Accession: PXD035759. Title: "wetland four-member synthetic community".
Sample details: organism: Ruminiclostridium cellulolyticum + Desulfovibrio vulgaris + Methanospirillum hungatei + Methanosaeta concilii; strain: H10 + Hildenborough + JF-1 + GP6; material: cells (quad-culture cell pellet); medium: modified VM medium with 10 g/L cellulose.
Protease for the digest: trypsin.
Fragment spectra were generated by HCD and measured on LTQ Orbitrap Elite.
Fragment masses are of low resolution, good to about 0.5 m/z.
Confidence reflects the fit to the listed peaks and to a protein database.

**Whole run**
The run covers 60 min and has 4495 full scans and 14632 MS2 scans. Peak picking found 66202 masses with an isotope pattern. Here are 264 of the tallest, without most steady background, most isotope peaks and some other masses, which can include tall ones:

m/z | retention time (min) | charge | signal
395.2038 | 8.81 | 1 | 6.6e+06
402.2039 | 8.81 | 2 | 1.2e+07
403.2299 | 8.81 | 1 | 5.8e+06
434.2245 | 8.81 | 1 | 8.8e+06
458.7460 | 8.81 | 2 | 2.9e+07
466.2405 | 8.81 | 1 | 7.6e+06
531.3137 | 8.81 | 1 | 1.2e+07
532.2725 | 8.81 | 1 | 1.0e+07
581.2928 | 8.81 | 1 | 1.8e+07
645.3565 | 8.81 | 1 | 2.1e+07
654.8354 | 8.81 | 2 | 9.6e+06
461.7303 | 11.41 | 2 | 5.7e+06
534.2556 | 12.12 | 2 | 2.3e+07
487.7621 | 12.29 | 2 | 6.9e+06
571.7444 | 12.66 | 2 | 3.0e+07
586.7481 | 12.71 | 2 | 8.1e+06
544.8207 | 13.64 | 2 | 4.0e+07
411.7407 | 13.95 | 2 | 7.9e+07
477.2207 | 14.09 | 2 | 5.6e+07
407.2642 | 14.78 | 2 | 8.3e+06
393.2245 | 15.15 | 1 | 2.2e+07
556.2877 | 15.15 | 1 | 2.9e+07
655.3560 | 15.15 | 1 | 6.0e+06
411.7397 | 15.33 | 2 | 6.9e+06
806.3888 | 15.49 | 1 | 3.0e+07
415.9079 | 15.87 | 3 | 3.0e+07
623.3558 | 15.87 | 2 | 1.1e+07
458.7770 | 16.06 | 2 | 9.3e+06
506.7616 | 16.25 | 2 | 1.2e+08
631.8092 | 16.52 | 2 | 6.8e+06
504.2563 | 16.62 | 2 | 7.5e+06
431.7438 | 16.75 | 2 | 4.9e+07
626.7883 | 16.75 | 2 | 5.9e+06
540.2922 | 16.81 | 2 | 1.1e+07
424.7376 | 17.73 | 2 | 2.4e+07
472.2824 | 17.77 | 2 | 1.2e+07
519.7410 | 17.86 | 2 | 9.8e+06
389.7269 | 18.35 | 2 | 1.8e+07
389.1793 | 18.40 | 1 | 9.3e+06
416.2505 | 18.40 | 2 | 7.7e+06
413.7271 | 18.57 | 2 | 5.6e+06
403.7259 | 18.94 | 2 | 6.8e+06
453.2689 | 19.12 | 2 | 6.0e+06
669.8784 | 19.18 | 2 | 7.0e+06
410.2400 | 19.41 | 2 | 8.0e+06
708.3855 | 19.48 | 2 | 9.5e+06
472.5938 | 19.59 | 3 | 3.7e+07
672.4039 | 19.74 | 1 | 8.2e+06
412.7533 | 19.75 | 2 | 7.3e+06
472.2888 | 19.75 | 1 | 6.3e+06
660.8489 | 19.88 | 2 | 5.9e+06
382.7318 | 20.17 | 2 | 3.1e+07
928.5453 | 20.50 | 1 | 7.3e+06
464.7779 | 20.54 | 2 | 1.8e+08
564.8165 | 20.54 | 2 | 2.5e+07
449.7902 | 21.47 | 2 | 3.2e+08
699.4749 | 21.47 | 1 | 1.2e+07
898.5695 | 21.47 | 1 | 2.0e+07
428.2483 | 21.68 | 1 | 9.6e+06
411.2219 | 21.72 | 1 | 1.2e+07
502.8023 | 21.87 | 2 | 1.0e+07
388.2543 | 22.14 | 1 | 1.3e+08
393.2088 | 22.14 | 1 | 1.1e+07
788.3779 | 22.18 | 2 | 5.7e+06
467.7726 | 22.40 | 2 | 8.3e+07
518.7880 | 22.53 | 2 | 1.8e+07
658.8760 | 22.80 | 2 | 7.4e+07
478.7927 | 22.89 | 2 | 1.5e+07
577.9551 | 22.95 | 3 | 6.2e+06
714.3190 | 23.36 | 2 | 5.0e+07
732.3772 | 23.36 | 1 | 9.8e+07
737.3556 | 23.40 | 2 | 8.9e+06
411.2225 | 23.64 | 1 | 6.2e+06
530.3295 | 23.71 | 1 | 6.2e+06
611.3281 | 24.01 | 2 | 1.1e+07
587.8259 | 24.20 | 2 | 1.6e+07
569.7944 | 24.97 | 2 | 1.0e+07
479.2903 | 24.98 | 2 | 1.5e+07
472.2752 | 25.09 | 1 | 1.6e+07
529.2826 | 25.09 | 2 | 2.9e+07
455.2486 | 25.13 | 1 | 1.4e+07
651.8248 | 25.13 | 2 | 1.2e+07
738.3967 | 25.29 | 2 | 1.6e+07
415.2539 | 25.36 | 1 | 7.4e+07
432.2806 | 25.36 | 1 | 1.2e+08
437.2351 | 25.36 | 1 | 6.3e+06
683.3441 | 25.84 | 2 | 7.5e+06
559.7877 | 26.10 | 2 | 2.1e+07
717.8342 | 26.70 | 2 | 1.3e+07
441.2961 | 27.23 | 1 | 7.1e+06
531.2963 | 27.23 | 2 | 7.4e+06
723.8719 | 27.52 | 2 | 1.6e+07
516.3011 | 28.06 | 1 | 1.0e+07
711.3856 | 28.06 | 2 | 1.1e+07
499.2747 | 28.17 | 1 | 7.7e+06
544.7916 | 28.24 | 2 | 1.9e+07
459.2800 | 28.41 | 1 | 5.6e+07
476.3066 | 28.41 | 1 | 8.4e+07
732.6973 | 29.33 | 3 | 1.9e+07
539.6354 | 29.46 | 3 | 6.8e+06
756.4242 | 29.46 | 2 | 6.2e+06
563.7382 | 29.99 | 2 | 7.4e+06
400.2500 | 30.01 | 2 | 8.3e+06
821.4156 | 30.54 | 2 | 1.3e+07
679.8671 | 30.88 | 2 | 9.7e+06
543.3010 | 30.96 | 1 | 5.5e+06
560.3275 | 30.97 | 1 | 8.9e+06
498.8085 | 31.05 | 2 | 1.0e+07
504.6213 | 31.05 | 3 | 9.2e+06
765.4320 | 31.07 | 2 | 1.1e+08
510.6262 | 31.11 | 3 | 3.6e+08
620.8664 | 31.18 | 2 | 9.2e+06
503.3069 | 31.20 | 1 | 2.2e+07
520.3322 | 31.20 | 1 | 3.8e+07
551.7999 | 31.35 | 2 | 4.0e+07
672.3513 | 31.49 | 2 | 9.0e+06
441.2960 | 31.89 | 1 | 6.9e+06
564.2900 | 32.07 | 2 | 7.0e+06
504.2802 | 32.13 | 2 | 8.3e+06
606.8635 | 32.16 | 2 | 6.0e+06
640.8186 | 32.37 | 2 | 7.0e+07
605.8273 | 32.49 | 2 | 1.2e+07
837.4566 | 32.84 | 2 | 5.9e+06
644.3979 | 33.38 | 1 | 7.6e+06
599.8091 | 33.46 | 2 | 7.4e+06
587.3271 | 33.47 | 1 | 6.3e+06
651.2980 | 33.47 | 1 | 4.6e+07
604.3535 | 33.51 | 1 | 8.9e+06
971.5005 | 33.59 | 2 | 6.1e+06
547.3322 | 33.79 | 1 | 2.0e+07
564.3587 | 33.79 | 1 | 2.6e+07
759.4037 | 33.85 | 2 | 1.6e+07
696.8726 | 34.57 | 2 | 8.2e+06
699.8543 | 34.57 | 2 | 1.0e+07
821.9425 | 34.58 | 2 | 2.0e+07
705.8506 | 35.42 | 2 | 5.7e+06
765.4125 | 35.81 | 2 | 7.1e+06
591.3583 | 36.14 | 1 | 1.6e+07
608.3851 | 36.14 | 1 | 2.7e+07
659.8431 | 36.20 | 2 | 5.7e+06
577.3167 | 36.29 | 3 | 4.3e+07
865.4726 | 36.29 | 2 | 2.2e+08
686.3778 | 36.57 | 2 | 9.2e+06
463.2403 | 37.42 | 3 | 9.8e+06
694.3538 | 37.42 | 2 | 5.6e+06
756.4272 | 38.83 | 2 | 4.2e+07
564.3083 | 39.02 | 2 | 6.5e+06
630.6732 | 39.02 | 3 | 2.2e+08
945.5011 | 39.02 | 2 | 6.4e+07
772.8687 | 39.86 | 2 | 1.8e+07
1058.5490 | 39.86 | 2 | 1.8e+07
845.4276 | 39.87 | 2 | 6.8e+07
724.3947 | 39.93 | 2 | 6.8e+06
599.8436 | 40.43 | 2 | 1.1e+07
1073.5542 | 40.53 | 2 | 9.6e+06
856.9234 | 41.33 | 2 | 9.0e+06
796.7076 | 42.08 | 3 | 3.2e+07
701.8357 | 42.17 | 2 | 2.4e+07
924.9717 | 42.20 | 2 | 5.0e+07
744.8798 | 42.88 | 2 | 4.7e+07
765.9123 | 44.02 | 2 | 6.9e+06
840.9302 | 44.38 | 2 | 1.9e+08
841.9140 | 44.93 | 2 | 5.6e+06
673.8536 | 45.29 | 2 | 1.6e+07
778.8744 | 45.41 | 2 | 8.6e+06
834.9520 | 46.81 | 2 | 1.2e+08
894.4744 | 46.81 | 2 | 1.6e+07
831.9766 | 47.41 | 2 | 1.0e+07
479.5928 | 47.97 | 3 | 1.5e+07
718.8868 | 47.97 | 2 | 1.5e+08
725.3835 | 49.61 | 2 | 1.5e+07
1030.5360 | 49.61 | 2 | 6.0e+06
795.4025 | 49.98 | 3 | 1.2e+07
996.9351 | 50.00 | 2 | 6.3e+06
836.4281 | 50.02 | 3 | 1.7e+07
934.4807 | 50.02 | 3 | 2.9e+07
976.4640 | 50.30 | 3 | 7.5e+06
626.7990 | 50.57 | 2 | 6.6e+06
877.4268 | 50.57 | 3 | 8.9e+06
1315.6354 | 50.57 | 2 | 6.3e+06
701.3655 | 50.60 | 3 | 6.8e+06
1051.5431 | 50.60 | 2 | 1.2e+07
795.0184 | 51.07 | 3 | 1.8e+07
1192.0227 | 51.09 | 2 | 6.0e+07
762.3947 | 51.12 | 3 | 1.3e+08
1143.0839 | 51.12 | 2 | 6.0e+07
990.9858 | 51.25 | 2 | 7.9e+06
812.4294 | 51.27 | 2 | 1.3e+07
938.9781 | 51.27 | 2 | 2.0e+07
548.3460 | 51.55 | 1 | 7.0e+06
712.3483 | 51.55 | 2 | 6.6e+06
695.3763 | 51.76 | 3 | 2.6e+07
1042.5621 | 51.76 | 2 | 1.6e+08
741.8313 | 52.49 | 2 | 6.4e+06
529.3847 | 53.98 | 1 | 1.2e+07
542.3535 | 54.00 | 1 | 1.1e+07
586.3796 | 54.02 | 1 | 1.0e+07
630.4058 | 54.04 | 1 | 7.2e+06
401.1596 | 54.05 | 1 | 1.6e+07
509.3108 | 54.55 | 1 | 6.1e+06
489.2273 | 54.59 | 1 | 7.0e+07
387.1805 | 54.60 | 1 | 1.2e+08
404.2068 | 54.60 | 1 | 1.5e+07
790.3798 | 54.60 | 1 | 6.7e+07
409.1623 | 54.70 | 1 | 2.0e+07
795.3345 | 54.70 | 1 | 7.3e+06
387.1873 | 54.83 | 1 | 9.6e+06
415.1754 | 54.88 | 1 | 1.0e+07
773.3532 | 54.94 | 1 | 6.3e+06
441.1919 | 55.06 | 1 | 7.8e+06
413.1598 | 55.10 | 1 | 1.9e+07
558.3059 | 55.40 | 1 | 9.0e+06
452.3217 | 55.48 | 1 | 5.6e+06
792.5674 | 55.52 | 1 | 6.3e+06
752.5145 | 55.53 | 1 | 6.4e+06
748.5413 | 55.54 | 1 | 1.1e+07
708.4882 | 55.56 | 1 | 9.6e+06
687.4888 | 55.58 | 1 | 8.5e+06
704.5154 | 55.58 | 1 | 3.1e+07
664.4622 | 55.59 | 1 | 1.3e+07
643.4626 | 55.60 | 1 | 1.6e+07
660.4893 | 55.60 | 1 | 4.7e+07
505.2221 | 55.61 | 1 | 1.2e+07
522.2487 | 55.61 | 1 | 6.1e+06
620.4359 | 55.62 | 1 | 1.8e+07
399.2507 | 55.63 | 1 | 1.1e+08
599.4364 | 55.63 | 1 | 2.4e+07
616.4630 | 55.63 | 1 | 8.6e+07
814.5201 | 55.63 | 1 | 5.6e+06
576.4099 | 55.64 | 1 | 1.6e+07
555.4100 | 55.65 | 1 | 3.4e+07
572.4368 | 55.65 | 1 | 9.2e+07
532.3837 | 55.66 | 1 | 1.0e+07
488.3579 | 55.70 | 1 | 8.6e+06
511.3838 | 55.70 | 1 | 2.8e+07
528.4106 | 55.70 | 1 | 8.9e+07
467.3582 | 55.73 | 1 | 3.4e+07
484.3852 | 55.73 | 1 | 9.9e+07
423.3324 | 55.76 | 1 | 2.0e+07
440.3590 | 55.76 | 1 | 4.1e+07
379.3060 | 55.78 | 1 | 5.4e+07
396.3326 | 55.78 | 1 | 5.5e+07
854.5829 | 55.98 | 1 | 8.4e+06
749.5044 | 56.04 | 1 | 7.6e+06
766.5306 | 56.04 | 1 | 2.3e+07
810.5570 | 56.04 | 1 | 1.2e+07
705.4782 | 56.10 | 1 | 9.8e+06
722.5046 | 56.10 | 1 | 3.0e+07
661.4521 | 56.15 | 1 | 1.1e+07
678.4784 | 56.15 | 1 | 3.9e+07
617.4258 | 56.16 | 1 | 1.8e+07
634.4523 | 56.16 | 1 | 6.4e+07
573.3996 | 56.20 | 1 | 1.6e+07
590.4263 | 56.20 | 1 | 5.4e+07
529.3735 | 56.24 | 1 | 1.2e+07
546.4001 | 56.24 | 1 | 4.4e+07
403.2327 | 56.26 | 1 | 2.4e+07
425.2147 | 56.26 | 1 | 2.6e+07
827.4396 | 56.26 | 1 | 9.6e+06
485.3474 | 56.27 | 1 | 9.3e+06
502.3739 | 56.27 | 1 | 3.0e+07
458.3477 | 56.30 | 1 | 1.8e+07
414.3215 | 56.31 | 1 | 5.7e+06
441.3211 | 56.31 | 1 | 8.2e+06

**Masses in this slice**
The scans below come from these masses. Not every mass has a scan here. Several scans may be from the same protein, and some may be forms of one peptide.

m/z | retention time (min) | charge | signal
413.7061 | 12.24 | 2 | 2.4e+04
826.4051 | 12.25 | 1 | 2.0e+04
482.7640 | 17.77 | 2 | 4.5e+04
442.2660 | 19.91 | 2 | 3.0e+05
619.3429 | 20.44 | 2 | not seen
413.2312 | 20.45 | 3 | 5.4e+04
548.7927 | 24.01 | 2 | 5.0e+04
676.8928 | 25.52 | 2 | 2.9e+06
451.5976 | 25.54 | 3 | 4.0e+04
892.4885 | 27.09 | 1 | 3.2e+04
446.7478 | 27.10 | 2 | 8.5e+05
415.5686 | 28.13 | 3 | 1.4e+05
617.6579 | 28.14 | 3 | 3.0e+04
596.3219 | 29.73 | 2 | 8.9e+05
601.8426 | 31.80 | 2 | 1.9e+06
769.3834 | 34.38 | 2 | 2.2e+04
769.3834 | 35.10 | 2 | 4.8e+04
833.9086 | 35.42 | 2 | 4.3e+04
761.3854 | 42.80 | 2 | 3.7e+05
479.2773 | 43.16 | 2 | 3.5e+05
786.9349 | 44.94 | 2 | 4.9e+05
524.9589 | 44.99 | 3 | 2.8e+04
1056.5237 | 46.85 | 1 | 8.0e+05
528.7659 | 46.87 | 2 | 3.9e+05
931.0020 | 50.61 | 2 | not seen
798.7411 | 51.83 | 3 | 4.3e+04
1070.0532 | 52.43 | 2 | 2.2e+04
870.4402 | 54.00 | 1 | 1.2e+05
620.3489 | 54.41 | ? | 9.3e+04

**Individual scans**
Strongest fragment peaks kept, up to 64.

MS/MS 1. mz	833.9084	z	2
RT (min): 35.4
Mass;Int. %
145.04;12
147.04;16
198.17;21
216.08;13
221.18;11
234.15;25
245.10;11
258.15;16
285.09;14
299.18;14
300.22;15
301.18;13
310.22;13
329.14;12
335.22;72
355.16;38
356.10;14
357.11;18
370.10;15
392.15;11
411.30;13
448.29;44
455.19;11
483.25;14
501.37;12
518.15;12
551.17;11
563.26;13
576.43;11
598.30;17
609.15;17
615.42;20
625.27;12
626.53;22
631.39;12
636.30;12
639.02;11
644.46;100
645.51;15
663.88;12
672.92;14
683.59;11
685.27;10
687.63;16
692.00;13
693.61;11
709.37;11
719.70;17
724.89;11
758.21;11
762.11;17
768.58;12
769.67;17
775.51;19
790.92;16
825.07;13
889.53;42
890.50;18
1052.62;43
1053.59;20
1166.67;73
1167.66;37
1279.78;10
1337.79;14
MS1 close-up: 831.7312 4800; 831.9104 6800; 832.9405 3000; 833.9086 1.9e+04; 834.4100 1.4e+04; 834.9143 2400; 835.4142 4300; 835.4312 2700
Interpretation: GSAN(+0.98)GINYNMPVITSK (95%)
Protein: Cell shape-determining protein MreC (Ccel_2562, B8I6P8)
Peak assignments: 147.04 y1; 234.15 y2; 335.22 y3; 448.29 y4; 644.46 y6; 775.51 y7; 889.53 y8; 1052.62 y9; 1166.67 y10; 1279.78 y11; 762.11 y14^2; 145.04 b2; 216.08 b3; 501.37 b6; 615.42 b7; 198.17 b3-H2O; 370.10 b5-H2O; 483.25 b6-H2O; 598.30 b7-NH3; 825.07 precursor-H2O^2; 645.51 y6 M+1; 890.50 y8 M+1; 1053.59 y9 M+1; 1167.66 y10 M+1

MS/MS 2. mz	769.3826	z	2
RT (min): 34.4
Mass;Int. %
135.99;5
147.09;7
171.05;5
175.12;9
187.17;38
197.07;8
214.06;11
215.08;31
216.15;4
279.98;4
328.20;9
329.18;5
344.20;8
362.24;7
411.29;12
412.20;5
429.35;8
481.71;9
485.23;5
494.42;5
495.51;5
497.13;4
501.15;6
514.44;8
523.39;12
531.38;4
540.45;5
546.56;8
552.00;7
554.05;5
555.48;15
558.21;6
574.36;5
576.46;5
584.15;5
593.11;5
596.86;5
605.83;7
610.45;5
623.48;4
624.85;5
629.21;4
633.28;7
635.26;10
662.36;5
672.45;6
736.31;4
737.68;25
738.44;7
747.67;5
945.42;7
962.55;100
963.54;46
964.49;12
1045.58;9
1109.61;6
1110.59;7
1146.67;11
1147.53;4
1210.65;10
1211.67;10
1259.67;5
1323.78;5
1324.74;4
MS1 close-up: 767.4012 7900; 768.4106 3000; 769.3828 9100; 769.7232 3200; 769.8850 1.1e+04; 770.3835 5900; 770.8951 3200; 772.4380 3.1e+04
Interpretation: TILTM(+15.99)PETMSIER (99%)
Protein: Cysteine synthase (Ccel_3186, B8I0F0)
Peak assignments: 175.12 y1; 635.26 y5; 736.31 y6; 962.55 y8; 481.71 y8^2; 1109.61 y9; 555.48 y9^2; 1210.65 y10; 605.83 y10^2; 1323.78 y11; 662.36 y11^2; 215.08 b2; 328.20 b3; 429.35 b4; 576.46 b5; 945.42 y8-NH3; 197.07 b2-H2O; 411.29 b4-H2O; 558.21 b5-H2O; 187.17 a2; 963.54 y8 M+1; 1324.74 y11 M+1

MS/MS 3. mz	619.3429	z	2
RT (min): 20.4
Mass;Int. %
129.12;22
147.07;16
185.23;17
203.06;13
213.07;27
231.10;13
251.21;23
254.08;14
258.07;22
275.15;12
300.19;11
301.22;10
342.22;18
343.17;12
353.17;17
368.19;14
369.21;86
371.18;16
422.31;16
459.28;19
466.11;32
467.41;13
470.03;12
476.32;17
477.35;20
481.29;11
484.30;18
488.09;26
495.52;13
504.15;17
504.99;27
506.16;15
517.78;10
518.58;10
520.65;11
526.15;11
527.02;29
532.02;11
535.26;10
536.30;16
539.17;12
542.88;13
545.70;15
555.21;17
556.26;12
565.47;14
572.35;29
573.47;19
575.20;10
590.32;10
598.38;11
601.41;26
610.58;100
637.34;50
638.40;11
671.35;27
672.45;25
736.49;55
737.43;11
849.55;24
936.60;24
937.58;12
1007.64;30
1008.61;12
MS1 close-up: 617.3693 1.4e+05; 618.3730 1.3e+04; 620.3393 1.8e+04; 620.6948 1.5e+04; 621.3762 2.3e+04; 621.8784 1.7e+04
Interpretation: ETASLVSQFKK (99%)
Protein: Glutamine synthetase catalytic region (Ccel_0561, B8I719)
Peak assignments: 147.07 y1; 275.15 y2; 422.31 y3; 637.34 y5; 736.49 y6; 369.21 y6^2; 849.55 y7; 936.60 y8; 1007.64 y9; 231.10 b2; 601.41 b6; 129.12 y1-H2O; 213.07 b2-H2O; 371.18 b4-H2O; 484.30 b5-H2O; 203.06 a2; 610.58 precursor-H2O^2; 638.40 y5 M+1; 737.43 y6 M+1; 937.58 y8 M+1; 1008.61 y9 M+1

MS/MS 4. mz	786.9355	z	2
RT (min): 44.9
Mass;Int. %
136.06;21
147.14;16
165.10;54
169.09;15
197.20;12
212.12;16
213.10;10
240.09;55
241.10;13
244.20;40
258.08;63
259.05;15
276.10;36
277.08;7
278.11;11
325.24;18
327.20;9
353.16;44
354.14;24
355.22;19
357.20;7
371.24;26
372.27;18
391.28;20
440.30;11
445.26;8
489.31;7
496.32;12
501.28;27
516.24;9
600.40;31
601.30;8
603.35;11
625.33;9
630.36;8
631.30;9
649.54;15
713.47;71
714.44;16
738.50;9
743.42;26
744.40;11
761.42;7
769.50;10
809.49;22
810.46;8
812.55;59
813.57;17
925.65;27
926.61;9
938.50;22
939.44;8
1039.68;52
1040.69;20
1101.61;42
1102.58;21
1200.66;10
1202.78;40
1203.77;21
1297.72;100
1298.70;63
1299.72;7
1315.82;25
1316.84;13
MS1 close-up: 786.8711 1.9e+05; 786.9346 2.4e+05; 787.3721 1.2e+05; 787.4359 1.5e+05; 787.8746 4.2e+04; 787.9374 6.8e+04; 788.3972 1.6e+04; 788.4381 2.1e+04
Interpretation: EQLYNLVLVEQPK (99%)
Protein: SMI1 / KNR4 family (Ccel_2399, B8I5J3)
Peak assignments: 147.14 y1; 244.20 y2; 372.27 y3; 501.28 y4; 600.40 y5; 713.47 y6; 357.20 y6^2; 812.55 y7; 925.65 y8; 1039.68 y9; 1202.78 y10; 1315.82 y11; 258.08 b2; 371.24 b3; 761.42 b6; 649.54 y11-H2O^2; 240.09 b2-H2O; 353.16 b3-H2O; 516.24 b4-H2O; 630.36 b5-H2O; 631.30 b5-NH3; 743.42 b6-H2O; 136.06 imm(Y); 601.30 y5 M+1; 714.44 y6 M+1; 813.57 y7 M+1; 926.61 y8 M+1; 1040.69 y9 M+1; 1203.77 y10 M+1; 1316.84 y11 M+1

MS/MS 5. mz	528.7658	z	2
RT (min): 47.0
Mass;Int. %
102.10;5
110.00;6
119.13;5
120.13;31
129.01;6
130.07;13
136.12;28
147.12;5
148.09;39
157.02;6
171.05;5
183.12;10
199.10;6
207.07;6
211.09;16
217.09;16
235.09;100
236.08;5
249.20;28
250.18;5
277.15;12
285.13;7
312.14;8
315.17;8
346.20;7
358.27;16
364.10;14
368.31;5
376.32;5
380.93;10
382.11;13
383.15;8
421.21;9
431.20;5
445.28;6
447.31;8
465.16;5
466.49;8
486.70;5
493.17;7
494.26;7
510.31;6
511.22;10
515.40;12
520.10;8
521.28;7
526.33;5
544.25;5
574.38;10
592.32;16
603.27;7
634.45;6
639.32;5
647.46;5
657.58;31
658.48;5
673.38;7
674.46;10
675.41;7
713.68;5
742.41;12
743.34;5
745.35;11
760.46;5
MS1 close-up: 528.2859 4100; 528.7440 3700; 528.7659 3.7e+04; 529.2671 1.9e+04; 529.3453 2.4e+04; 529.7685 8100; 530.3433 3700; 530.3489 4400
Interpretation: YLSTPLFSE (99%)
Protein: Cysteine synthase (Ccel_3186, B8I0F0)
Peak assignments: 148.09 y1; 235.09 y2; 382.11 y3; 592.32 y5; 277.15 b2; 364.10 b3; 465.16 b4; 130.07 y1-H2O; 217.09 y2-H2O; 574.38 y5-H2O; 346.20 b3-H2O; 447.31 b4-H2O; 544.25 b5-H2O; 249.20 a2; 120.13 imm(F)

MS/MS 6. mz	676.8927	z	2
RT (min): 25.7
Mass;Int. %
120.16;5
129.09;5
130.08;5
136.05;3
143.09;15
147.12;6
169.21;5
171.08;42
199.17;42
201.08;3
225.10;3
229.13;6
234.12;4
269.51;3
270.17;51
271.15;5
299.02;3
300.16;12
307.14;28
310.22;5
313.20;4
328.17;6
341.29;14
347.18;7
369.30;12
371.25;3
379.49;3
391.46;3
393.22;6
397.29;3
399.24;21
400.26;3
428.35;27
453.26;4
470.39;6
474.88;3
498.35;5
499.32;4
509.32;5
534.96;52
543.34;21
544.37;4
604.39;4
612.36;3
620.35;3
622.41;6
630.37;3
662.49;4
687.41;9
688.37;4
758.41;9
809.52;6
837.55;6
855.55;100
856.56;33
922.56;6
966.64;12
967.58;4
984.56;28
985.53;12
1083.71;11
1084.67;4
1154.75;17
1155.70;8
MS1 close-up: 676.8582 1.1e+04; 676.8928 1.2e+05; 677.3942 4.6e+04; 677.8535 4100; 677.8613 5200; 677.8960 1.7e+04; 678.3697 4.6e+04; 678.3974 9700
Interpretation: VVAVEPAGSPVLSK (99%)
Protein: Cysteine synthase (Ccel_3186, B8I0F0)
Peak assignments: 147.12 y1; 234.12 y2; 347.18 y3; 543.34 y5; 630.37 y6; 687.41 y7; 758.41 y8; 855.55 y9; 984.56 y10; 1083.71 y11; 1154.75 y12; 199.17 b2; 270.17 b3; 369.30 b4; 498.35 b5; 129.09 y1-H2O; 612.36 y6-H2O; 837.55 y9-H2O; 171.08 a2; 341.29 a4; 470.39 a5; 428.35 y4-H2O or y9^2; 544.37 y5 M+1; 688.37 y7 M+1; 856.56 y9 M+1; 985.53 y10 M+1; 1084.67 y11 M+1; 1155.70 y12 M+1

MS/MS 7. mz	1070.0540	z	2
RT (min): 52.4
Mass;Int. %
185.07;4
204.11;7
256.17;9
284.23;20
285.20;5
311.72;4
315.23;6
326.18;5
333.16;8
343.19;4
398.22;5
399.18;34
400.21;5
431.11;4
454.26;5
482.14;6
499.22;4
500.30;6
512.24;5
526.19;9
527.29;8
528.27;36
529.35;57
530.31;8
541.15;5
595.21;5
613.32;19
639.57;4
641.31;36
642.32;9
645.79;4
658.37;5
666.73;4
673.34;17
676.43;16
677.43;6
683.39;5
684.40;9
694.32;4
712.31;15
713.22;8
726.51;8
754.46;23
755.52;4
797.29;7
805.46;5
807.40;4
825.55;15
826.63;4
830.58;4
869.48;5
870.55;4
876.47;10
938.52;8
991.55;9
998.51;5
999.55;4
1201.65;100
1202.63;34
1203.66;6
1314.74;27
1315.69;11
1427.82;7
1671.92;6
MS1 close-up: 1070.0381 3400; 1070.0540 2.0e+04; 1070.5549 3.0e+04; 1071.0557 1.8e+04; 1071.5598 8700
Interpretation: ALPWDEIIPIDAEFPVEGK (99%)
Protein: Putative RNA methylase (Ccel_2429, B8I5M3)
Peak assignments: 204.11 y2; 333.16 y3; 529.35 y5; 676.43 y6; 805.46 y7; 876.47 y8; 991.55 y9; 1201.65 y11; 1314.74 y12; 1427.82 y13; 1671.92 y15; 185.07 b2; 712.31 b6; 825.55 b7; 938.52 b8; 315.23 y3-H2O; 512.24 y5-NH3; 658.37 y6-H2O; 694.32 b6-H2O; 807.40 b7-H2O; 684.40 a6; 530.31 y5 M+1; 677.43 y6 M+1; 713.22 b6 M+1; 826.63 b7 M+1; 1202.63 y11 M+1; 1315.69 y12 M+1

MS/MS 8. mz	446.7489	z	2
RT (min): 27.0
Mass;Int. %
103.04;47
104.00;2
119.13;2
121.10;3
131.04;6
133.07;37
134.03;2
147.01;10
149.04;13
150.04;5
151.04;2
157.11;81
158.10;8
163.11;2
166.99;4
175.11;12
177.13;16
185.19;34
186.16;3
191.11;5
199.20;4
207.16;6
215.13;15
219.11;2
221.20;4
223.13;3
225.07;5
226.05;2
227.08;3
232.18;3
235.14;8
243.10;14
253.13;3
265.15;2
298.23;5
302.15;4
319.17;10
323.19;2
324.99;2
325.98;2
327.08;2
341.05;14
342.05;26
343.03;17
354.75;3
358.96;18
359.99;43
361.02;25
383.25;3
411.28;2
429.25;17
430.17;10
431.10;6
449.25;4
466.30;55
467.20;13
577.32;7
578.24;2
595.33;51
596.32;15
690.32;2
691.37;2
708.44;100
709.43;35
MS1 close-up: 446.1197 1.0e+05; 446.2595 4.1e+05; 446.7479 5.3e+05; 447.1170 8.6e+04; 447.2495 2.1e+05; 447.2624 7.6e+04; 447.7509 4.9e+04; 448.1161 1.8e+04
Interpretation: AILEFSGR (99%)
Protein: Glutamine synthetase catalytic region (Ccel_0561, B8I719)
Peak assignments: 175.11 y1; 232.18 y2; 319.17 y3; 466.30 y4; 595.33 y5; 708.44 y6; 354.75 y6^2; 185.19 b2; 298.23 b3; 215.13 y2-NH3; 302.15 y3-NH3; 449.25 y4-NH3; 577.32 y5-H2O; 691.37 y6-NH3; 157.11 a2 or y1-H2O; 467.20 y4 M+1; 596.32 y5 M+1; 709.43 y6 M+1

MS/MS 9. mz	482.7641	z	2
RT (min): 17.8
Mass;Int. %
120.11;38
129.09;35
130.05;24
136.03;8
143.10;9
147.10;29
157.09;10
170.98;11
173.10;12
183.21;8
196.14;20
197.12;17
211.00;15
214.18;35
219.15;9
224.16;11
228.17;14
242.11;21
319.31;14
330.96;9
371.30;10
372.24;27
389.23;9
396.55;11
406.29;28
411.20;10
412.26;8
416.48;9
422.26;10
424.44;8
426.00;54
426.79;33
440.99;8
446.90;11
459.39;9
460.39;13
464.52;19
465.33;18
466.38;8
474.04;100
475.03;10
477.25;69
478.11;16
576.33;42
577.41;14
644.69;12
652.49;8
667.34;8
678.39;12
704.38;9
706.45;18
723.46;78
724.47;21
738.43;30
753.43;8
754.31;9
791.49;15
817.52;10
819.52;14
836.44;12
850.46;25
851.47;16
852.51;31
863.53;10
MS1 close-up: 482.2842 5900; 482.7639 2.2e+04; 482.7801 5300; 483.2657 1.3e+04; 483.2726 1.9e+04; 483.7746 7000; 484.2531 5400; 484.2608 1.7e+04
Interpretation: QLFVASSGR (99%)
Protein: Conserved domain protein (DVU_1073, Q72D56, Nitratidesulfovibrio vulgaris)
Peak assignments: 319.31 y3; 406.29 y4; 477.25 y5; 576.33 y6; 723.46 y7; 836.44 y8; 242.11 b2; 389.23 b3; 157.09 y1-H2O; 224.16 b2-H2O; 371.30 b3-H2O; 372.24 b3-NH3; 214.18 a2; 474.04 precursor-H2O^2; 120.11 imm(F); 478.11 y5 M+1; 577.41 y6 M+1; 724.47 y7 M+1

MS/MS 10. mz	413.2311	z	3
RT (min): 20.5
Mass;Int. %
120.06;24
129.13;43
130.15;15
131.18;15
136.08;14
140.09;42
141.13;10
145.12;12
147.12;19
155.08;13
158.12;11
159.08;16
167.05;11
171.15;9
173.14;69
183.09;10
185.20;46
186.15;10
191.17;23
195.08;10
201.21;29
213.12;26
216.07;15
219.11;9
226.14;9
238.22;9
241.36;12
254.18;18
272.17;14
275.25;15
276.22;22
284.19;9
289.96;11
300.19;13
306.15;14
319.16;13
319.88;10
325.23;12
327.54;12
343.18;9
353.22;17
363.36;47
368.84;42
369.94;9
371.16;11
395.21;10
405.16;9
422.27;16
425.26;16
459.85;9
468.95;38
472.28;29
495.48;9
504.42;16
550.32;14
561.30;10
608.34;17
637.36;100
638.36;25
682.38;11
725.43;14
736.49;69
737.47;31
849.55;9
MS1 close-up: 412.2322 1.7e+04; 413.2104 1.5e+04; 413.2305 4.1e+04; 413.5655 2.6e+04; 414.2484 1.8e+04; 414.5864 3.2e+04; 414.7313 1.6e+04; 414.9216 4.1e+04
The same neutral mass as scan 3, in a different charge state and at about the same time. The peaks in common include that scan's y1, y2, y3, y5, y6, y6^2 and y7.
Interpretation: ETASLVSQFKK (99%)
Protein: Glutamine synthetase catalytic region (Ccel_0561, B8I719)
Peak assignments: 147.12 y1; 275.25 y2; 422.27 y3; 550.32 y4; 637.36 y5; 319.16 y5^2; 736.49 y6; 368.84 y6^2; 849.55 y7; 425.26 y7^2; 468.95 y8^2; 504.42 y9^2; 129.13 y1-H2O; 371.16 b4-H2O; 284.19 b3-H2O or y7^3; 120.06 imm(F); 638.36 y5 M+1; 737.47 y6 M+1

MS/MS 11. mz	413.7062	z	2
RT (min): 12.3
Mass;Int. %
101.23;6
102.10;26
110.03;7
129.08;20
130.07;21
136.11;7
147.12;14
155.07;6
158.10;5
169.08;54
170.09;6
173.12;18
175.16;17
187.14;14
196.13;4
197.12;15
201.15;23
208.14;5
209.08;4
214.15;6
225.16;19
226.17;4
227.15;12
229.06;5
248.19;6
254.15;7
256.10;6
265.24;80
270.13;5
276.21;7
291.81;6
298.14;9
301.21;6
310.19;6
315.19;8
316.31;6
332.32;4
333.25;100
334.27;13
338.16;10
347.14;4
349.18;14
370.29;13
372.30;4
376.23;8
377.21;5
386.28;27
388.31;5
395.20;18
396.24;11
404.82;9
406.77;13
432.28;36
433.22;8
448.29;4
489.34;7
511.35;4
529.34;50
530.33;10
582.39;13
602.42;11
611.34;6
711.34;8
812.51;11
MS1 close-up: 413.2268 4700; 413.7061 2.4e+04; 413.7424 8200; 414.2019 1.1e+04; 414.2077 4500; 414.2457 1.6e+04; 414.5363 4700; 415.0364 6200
Interpretation: (-17.03)-QGEPVGTR (99%)
Protein: Large ribosomal subunit protein uL14 (rplN, Q72CH0, Nitratidesulfovibrio vulgaris)
Peak assignments: 175.16 y1; 276.21 y2; 333.25 y3; 432.28 y4; 529.34 y5; 265.24 y5^2; 169.08 b2; 298.14 b3; 395.20 b4; 158.10 y1-NH3; 315.19 y3-H2O; 511.35 y5-H2O; 270.13 a3; 404.82 precursor-H2O^2; 433.22 y4 M+1; 530.33 y5 M+1

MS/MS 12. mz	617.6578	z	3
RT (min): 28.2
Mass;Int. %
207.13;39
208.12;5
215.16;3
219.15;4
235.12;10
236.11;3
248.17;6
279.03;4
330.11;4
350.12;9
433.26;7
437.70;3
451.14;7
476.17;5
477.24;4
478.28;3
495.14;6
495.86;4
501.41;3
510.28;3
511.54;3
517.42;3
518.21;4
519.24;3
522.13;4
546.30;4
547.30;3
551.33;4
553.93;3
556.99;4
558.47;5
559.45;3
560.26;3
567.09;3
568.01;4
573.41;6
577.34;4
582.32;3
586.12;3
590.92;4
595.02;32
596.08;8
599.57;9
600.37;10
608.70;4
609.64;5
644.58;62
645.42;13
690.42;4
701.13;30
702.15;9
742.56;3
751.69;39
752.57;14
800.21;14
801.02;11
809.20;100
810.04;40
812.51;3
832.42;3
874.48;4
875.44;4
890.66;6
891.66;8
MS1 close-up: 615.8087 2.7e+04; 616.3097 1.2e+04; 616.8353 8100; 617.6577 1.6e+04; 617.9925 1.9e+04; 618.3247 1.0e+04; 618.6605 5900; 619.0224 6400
Interpretation: AYDTIVGERGVTLSGGQK (98%)
Protein: ABC transporter related (Ccel_1769, B8I2X7)
Peak assignments: 476.17 y5; 690.42 y7; 595.02 y12^2; 644.58 y13^2; 701.13 y14^2; 751.69 y15^2; 809.20 y16^2; 235.12 b2; 350.12 b3; 451.14 b4; 800.21 y16-H2O^2; 207.13 a2

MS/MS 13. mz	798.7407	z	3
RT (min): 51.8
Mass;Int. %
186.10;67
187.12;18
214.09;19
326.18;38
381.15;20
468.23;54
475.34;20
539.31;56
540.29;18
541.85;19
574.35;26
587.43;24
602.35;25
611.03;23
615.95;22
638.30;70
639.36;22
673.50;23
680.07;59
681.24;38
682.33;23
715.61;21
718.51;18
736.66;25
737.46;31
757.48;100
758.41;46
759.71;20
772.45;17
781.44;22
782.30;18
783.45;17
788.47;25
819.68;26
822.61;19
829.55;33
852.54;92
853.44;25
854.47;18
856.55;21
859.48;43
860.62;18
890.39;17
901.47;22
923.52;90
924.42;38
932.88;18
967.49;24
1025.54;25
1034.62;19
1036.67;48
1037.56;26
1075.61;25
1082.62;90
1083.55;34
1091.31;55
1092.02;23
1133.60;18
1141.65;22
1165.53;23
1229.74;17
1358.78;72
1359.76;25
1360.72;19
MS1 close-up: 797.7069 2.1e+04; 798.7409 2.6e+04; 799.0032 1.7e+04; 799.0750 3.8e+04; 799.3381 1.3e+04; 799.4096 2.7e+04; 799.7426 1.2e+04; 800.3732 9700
Interpretation: KTIDEGLPLDFEIADVVASSM(+15.99)K (99%)
Protein: Glutamine synthetase catalytic region (Ccel_0561, B8I719)
Peak assignments: 381.15 y3; 468.23 y4; 539.31 y5; 638.30 y6; 737.46 y7; 852.54 y8; 923.52 y9; 1036.67 y10; 1165.53 y11; 819.68 y15^2; 1133.60 y21^2; 587.43 b5; 757.48 b7; 967.49 b9; 1082.62 b10; 541.85 b10^2; 1229.74 b11; 1358.78 b12; 680.07 b12^2; 736.66 b13^2; 829.55 b15^2; 574.35 y11-H2O^2; 540.29 y5 M+1; 639.36 y6 M+1; 758.41 b7 M+1; 853.44 y8 M+1; 924.42 y9 M+1; 1037.56 y10 M+1; 1083.55 b10 M+1; 1359.76 b12 M+1

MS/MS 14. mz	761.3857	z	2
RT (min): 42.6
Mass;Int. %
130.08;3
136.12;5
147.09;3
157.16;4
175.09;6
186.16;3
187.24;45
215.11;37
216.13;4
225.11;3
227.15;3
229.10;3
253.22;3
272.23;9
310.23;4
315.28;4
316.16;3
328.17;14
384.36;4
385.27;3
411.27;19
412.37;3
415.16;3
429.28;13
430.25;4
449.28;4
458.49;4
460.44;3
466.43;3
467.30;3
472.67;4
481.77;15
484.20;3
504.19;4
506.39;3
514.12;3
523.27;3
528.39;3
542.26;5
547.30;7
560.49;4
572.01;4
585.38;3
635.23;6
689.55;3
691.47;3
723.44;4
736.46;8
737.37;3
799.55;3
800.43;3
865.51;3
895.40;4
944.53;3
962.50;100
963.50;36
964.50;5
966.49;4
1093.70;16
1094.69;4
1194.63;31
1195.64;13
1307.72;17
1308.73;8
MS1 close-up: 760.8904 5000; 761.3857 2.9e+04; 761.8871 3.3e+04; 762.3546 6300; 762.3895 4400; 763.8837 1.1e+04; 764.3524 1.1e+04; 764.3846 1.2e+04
Compared with scan 2, this peptide measures about 15.99 Da lighter. The peaks in common include scan 2's b2, b3, b4, y1, y5, y6, y8 and y8^2. Shifted by that mass, divided by the ion's charge: that scan's b5 to 560.49, y9 to 1093.70, y9^2 to 547.30, y10 to 1194.63, y11 to 1307.72.
Interpretation: TILTMPETMSIER (99%)
Protein: Cysteine synthase (Ccel_3186, B8I0F0)
Peak assignments: 175.09 y1; 504.19 y4; 635.23 y5; 736.46 y6; 865.51 y7; 962.50 y8; 481.77 y8^2; 1093.70 y9; 547.30 y9^2; 1194.63 y10; 1307.72 y11; 215.11 b2; 328.17 b3; 429.28 b4; 560.49 b5; 157.16 y1-H2O; 944.53 y8-H2O; 310.23 b3-H2O; 411.27 b4-H2O; 542.26 b5-H2O; 187.24 a2; 412.37 b4-H2O M+1; 430.25 b4 M+1; 737.37 y6 M+1; 963.50 y8 M+1; 1094.69 y9 M+1; 1195.64 y10 M+1; 1308.73 y11 M+1

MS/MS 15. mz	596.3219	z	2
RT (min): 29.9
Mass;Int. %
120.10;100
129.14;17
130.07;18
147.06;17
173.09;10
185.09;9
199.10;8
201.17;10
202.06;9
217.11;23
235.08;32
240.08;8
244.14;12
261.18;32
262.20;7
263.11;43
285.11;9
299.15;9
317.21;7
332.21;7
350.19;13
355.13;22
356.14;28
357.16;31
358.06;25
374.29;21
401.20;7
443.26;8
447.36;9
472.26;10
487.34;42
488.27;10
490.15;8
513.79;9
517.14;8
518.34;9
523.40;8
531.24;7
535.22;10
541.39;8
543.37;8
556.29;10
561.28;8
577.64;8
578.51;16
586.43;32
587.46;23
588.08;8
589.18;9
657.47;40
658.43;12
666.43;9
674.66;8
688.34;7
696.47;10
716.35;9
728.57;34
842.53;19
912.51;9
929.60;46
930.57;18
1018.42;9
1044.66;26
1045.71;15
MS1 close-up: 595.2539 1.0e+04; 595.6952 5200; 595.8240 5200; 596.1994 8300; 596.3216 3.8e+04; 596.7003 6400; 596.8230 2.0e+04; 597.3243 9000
Interpretation: FDSNAAVLLNK (99%)
Protein: Large ribosomal subunit protein uL14 (rplN, Q72CH0, Nitratidesulfovibrio vulgaris)
Peak assignments: 147.06 y1; 261.18 y2; 374.29 y3; 487.34 y4; 586.43 y5; 657.47 y6; 728.57 y7; 842.53 y8; 929.60 y9; 1044.66 y10; 263.11 b2; 350.19 b3; 535.22 b5; 129.14 y1-H2O; 244.14 y2-NH3; 912.51 y9-NH3; 332.21 b3-H2O; 517.14 b5-H2O; 589.18 b6-NH3; 688.34 b7-NH3; 235.08 a2; 488.27 y4 M+1; 658.43 y6 M+1; 930.57 y9 M+1; 1045.71 y10 M+1

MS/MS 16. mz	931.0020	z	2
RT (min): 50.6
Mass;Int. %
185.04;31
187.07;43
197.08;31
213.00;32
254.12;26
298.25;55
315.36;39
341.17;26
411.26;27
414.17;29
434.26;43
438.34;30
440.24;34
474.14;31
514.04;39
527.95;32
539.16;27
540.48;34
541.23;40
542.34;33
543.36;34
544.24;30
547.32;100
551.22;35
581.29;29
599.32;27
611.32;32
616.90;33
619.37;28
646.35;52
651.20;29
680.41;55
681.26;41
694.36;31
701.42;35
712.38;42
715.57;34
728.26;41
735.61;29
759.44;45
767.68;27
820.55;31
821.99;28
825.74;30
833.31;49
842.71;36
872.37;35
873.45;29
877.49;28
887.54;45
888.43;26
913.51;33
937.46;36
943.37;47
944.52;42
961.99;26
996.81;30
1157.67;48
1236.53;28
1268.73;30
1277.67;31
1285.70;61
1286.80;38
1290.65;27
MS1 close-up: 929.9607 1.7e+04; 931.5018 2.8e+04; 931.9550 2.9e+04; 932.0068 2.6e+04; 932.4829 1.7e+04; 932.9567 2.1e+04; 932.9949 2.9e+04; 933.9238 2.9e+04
Interpretation: ITTLM(+15.99)QADVILVLDDGK (99%)
Protein: ABC transporter related (Ccel_1769, B8I2X7)
Peak assignments: 434.26 y4; 547.32 y5; 646.35 y6; 759.44 y7; 1157.67 y11; 1285.70 y12; 1268.73 y12-NH3; 298.25 b3-H2O; 411.26 b4-H2O; 187.07 a2; 872.37 y8 or b8-H2O; 1286.80 y12 M+1

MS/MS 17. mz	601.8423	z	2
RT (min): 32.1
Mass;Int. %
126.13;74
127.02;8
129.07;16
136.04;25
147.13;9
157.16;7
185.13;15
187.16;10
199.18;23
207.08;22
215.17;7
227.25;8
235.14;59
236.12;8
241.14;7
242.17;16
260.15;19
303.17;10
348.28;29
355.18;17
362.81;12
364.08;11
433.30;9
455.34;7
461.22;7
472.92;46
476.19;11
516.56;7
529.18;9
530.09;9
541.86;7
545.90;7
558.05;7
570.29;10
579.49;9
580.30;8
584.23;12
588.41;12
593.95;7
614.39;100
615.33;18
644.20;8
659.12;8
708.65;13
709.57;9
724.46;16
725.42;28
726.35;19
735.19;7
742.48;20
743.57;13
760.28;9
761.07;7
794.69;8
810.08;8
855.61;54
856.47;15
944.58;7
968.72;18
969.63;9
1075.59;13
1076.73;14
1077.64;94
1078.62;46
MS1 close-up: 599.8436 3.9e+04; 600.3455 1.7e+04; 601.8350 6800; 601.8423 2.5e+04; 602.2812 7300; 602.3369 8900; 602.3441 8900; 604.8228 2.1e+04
Interpretation: YAIIQPAADLK (99%)
Protein: Cell shape-determining protein MreC (Ccel_2562, B8I6P8)
Peak assignments: 147.13 y1; 260.15 y2; 614.39 y6; 742.48 y7; 855.61 y8; 968.72 y9; 235.14 b2; 348.28 b3; 461.22 b4; 129.07 y1-H2O; 242.17 y2-H2O; 724.46 y7-H2O; 725.42 y7-NH3; 207.08 a2; 433.30 a4; 615.33 y6 M+1; 856.47 y8 M+1; 969.63 y9 M+1

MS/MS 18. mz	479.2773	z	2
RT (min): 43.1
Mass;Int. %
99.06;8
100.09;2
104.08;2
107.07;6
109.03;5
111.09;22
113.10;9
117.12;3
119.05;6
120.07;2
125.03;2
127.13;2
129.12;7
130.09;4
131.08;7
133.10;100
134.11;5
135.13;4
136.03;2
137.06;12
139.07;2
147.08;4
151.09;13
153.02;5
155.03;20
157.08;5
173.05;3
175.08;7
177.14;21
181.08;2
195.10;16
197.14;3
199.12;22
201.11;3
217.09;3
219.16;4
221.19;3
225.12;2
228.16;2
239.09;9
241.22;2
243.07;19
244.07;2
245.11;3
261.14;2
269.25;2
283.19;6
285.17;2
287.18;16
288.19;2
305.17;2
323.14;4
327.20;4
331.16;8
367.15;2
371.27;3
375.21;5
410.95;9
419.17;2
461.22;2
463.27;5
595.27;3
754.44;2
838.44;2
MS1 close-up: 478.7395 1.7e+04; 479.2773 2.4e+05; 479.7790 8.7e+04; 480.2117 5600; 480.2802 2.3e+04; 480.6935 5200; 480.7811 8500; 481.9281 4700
Interpretation: no reliable match

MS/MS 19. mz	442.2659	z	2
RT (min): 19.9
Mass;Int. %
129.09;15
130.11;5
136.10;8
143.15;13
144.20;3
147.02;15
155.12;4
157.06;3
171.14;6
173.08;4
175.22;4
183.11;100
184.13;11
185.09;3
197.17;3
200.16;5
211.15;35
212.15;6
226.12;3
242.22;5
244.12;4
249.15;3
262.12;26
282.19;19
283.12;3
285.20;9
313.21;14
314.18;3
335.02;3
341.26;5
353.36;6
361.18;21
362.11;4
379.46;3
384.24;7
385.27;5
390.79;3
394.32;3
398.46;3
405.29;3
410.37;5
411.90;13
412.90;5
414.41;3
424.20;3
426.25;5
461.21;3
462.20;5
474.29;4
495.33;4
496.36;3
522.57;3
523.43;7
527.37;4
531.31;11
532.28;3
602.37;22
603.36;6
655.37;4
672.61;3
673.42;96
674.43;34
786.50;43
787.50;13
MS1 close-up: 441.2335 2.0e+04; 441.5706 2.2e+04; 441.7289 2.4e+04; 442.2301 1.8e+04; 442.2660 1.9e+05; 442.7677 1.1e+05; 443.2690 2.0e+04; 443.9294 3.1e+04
Interpretation: PLAAGLVDK (99%)
Protein: Phosphoribosylamine--glycine ligase (purD, B8I489)
Peak assignments: 147.02 y1; 262.12 y2; 361.18 y3; 474.29 y4; 531.31 y5; 602.37 y6; 673.42 y7; 786.50 y8; 211.15 b2; 282.19 b3; 353.36 b4; 410.37 b5; 523.43 b6; 129.09 y1-H2O; 244.12 y2-H2O; 655.37 y7-H2O; 183.11 a2; 495.33 a6; 362.11 y3 M+1; 532.28 y5 M+1; 603.36 y6 M+1; 674.43 y7 M+1; 787.50 y8 M+1

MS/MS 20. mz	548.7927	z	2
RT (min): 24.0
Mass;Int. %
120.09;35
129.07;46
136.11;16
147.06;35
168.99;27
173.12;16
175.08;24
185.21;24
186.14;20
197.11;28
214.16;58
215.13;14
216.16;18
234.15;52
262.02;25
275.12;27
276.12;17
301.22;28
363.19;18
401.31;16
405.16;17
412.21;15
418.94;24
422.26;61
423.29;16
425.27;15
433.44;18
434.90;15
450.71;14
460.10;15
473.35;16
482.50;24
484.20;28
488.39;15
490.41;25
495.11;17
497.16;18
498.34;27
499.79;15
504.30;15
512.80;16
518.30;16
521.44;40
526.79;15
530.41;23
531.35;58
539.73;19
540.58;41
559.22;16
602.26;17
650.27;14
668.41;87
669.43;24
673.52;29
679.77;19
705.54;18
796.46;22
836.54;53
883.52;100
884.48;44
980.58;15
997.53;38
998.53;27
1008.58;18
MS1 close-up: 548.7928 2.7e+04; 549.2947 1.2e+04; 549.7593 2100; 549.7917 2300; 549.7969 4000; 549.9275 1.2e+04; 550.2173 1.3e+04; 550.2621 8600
Interpretation: VNSQFVFQK (99%)
Protein: DUF1934 domain-containing protein (Ccel_0284, B8I591)
Peak assignments: 147.06 y1; 275.12 y2; 422.26 y3; 521.44 y4; 668.41 y5; 796.46 y6; 883.52 y7; 997.53 y8; 214.16 b2; 301.22 b3; 129.07 y1-H2O; 504.30 y4-NH3; 197.11 b2-NH3; 412.21 b4-NH3; 559.22 b5-NH3; 539.73 precursor-H2O^2; 120.09 imm(F); 423.29 y3 M+1; 669.43 y5 M+1; 884.48 y7 M+1; 998.53 y8 M+1

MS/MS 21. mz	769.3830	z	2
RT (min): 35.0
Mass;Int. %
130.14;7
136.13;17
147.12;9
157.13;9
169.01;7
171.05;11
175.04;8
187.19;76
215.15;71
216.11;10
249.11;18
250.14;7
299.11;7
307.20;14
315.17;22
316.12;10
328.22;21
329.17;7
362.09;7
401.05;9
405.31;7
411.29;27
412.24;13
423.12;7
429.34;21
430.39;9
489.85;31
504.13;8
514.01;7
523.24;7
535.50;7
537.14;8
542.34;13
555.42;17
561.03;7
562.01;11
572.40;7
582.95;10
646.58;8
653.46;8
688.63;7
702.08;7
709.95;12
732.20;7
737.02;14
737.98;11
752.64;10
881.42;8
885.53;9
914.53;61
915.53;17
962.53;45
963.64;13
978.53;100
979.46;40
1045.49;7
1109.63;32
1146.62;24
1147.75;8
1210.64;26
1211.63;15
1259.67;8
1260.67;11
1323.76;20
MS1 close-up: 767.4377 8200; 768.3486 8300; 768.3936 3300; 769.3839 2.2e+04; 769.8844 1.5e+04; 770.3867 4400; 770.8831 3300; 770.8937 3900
The same precursor as scan 2. A modification may sit on another residue here, which would move the fragments between the two sites. The peaks in common include scan 2's b2, b3, b4, y1, y9, y9^2, y10 and y11.
Interpretation: TILTMPETM(+15.99)SIER (99%)
Protein: Cysteine synthase (Ccel_3186, B8I0F0)
Peak assignments: 175.04 y1; 504.13 y4; 752.64 y6; 881.42 y7; 978.53 y8; 489.85 y8^2; 1109.63 y9; 555.42 y9^2; 1210.64 y10; 1323.76 y11; 215.15 b2; 328.22 b3; 429.34 b4; 157.13 y1-H2O; 653.46 y11-H2O^2; 709.95 y12-H2O^2; 411.29 b4-H2O; 542.34 b5-H2O; 187.19 a2; 979.46 y8 M+1; 1211.63 y10 M+1

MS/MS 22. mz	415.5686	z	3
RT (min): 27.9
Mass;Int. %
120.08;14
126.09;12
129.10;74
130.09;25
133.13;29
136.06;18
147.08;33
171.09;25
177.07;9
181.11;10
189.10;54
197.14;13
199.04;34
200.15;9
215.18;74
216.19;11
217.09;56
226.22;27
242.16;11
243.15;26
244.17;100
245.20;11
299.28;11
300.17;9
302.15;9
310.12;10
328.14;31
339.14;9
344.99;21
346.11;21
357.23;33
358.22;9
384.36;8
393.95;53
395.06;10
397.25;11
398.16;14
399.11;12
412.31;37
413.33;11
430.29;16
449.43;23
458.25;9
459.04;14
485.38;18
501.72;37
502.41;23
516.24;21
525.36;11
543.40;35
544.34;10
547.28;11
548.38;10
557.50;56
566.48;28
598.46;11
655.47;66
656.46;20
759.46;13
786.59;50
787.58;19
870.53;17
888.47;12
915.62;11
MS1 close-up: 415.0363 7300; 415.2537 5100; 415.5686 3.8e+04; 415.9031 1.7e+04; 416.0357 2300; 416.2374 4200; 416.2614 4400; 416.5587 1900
Interpretation: IESEMGLKLPK (99%)
Protein: SMI1 / KNR4 family (Ccel_2399, B8I5J3)
Peak assignments: 147.08 y1; 244.17 y2; 357.23 y3; 485.38 y4; 598.46 y5; 655.47 y6; 328.14 y6^2; 786.59 y7; 393.95 y7^2; 915.62 y8; 458.25 y8^2; 566.48 y10^2; 243.15 b2; 888.47 b8; 129.10 y1-H2O; 215.18 a2; 302.15 a3; 501.72 y9^2 or b9^2; 358.22 y3 M+1; 656.46 y6 M+1; 787.58 y7 M+1

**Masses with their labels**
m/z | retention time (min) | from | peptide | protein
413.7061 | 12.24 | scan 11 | (-17.03)-QGEPVGTR | rplN
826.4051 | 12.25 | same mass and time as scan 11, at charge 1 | (-17.03)-QGEPVGTR | rplN
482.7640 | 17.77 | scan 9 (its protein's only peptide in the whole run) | QLFVASSGR | Conserved domain protein (Q72D56) (rests on one peptide)
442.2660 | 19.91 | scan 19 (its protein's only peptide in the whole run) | PLAAGLVDK | purD (rests on one peptide)
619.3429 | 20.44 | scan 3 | ETASLVSQFKK | Glutamine synthetase catalytic region (B8I719)
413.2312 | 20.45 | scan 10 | ETASLVSQFKK | Glutamine synthetase catalytic region (B8I719)
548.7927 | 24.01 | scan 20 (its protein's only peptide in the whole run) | VNSQFVFQK | DUF1934 domain-containing protein (B8I591) (rests on one peptide)
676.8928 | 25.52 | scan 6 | VVAVEPAGSPVLSK | Cysteine synthase (B8I0F0)
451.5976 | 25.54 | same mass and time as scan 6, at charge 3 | VVAVEPAGSPVLSK | Cysteine synthase (B8I0F0)
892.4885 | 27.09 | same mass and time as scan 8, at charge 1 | AILEFSGR | Glutamine synthetase catalytic region (B8I719)
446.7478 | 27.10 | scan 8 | AILEFSGR | Glutamine synthetase catalytic region (B8I719)
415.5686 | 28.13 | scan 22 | IESEMGLKLPK | SMI1 / KNR4 family (B8I5J3)
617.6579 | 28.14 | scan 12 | AYDTIVGERGVTLSGGQK | ABC transporter related (B8I2X7)
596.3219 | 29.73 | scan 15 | FDSNAAVLLNK | rplN
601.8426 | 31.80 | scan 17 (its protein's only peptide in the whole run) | YAIIQPAADLK | Cell shape-determining protein MreC (B8I6P8) (rests on one peptide)
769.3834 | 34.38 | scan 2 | TILTM(+15.99)PETMSIER | Cysteine synthase (B8I0F0)
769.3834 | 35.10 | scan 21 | TILTMPETM(+15.99)SIER | Cysteine synthase (B8I0F0)
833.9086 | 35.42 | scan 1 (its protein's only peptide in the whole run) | GSAN(+0.98)GINYNMPVITSK | Cell shape-determining protein MreC (B8I6P8) (rests on one peptide)
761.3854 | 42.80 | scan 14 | TILTMPETMSIER | Cysteine synthase (B8I0F0)
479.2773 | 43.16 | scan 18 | unknown | -
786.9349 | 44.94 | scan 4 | EQLYNLVLVEQPK | SMI1 / KNR4 family (B8I5J3)
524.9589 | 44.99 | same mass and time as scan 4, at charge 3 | EQLYNLVLVEQPK | SMI1 / KNR4 family (B8I5J3)
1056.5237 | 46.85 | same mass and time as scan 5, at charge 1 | YLSTPLFSE | Cysteine synthase (B8I0F0)
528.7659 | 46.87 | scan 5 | YLSTPLFSE | Cysteine synthase (B8I0F0)
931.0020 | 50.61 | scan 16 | ITTLM(+15.99)QADVILVLDDGK | ABC transporter related (B8I2X7)
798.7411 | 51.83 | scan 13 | KTIDEGLPLDFEIADVVASSM(+15.99)K | Glutamine synthetase catalytic region (B8I719)
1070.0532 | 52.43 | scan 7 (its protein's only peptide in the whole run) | ALPWDEIIPIDAEFPVEGK | Putative RNA methylase (B8I5M3) (rests on one peptide)
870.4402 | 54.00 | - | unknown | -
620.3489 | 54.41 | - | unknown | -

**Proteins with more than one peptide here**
- Scans 1 and 17: 2 peptides of Cell shape-determining protein MreC (Ccel_2562, B8I6P8). These scans cover residues 138-153 and 252-262 of its 286 residues.
- Scans 2, 5, 6, 14 and 21: 3 peptides of Cysteine synthase (Ccel_3186, B8I0F0). These scans cover residues 93-105, 202-215 and 302-310 of its 310 residues.
- Scans 3, 8, 10 and 13: 3 peptides of Glutamine synthetase catalytic region (Ccel_0561, B8I719). These scans cover residues 32-53, 91-98 and 622-632 of its 697 residues.
- Scans 4 and 22: 2 peptides of SMI1 / KNR4 family (Ccel_2399, B8I5J3). These scans cover residues 24-34 and 140-152 of its 218 residues.
- Scans 11 and 15: 2 peptides of Large ribosomal subunit protein uL14 (rplN, Q72CH0, Nitratidesulfovibrio vulgaris). These scans cover residues 79-97 of its 122 residues.
- Scans 12 and 16: 2 peptides of ABC transporter related (Ccel_1769, B8I2X7). These scans cover residues 485-502 and 555-571 of its 614 residues.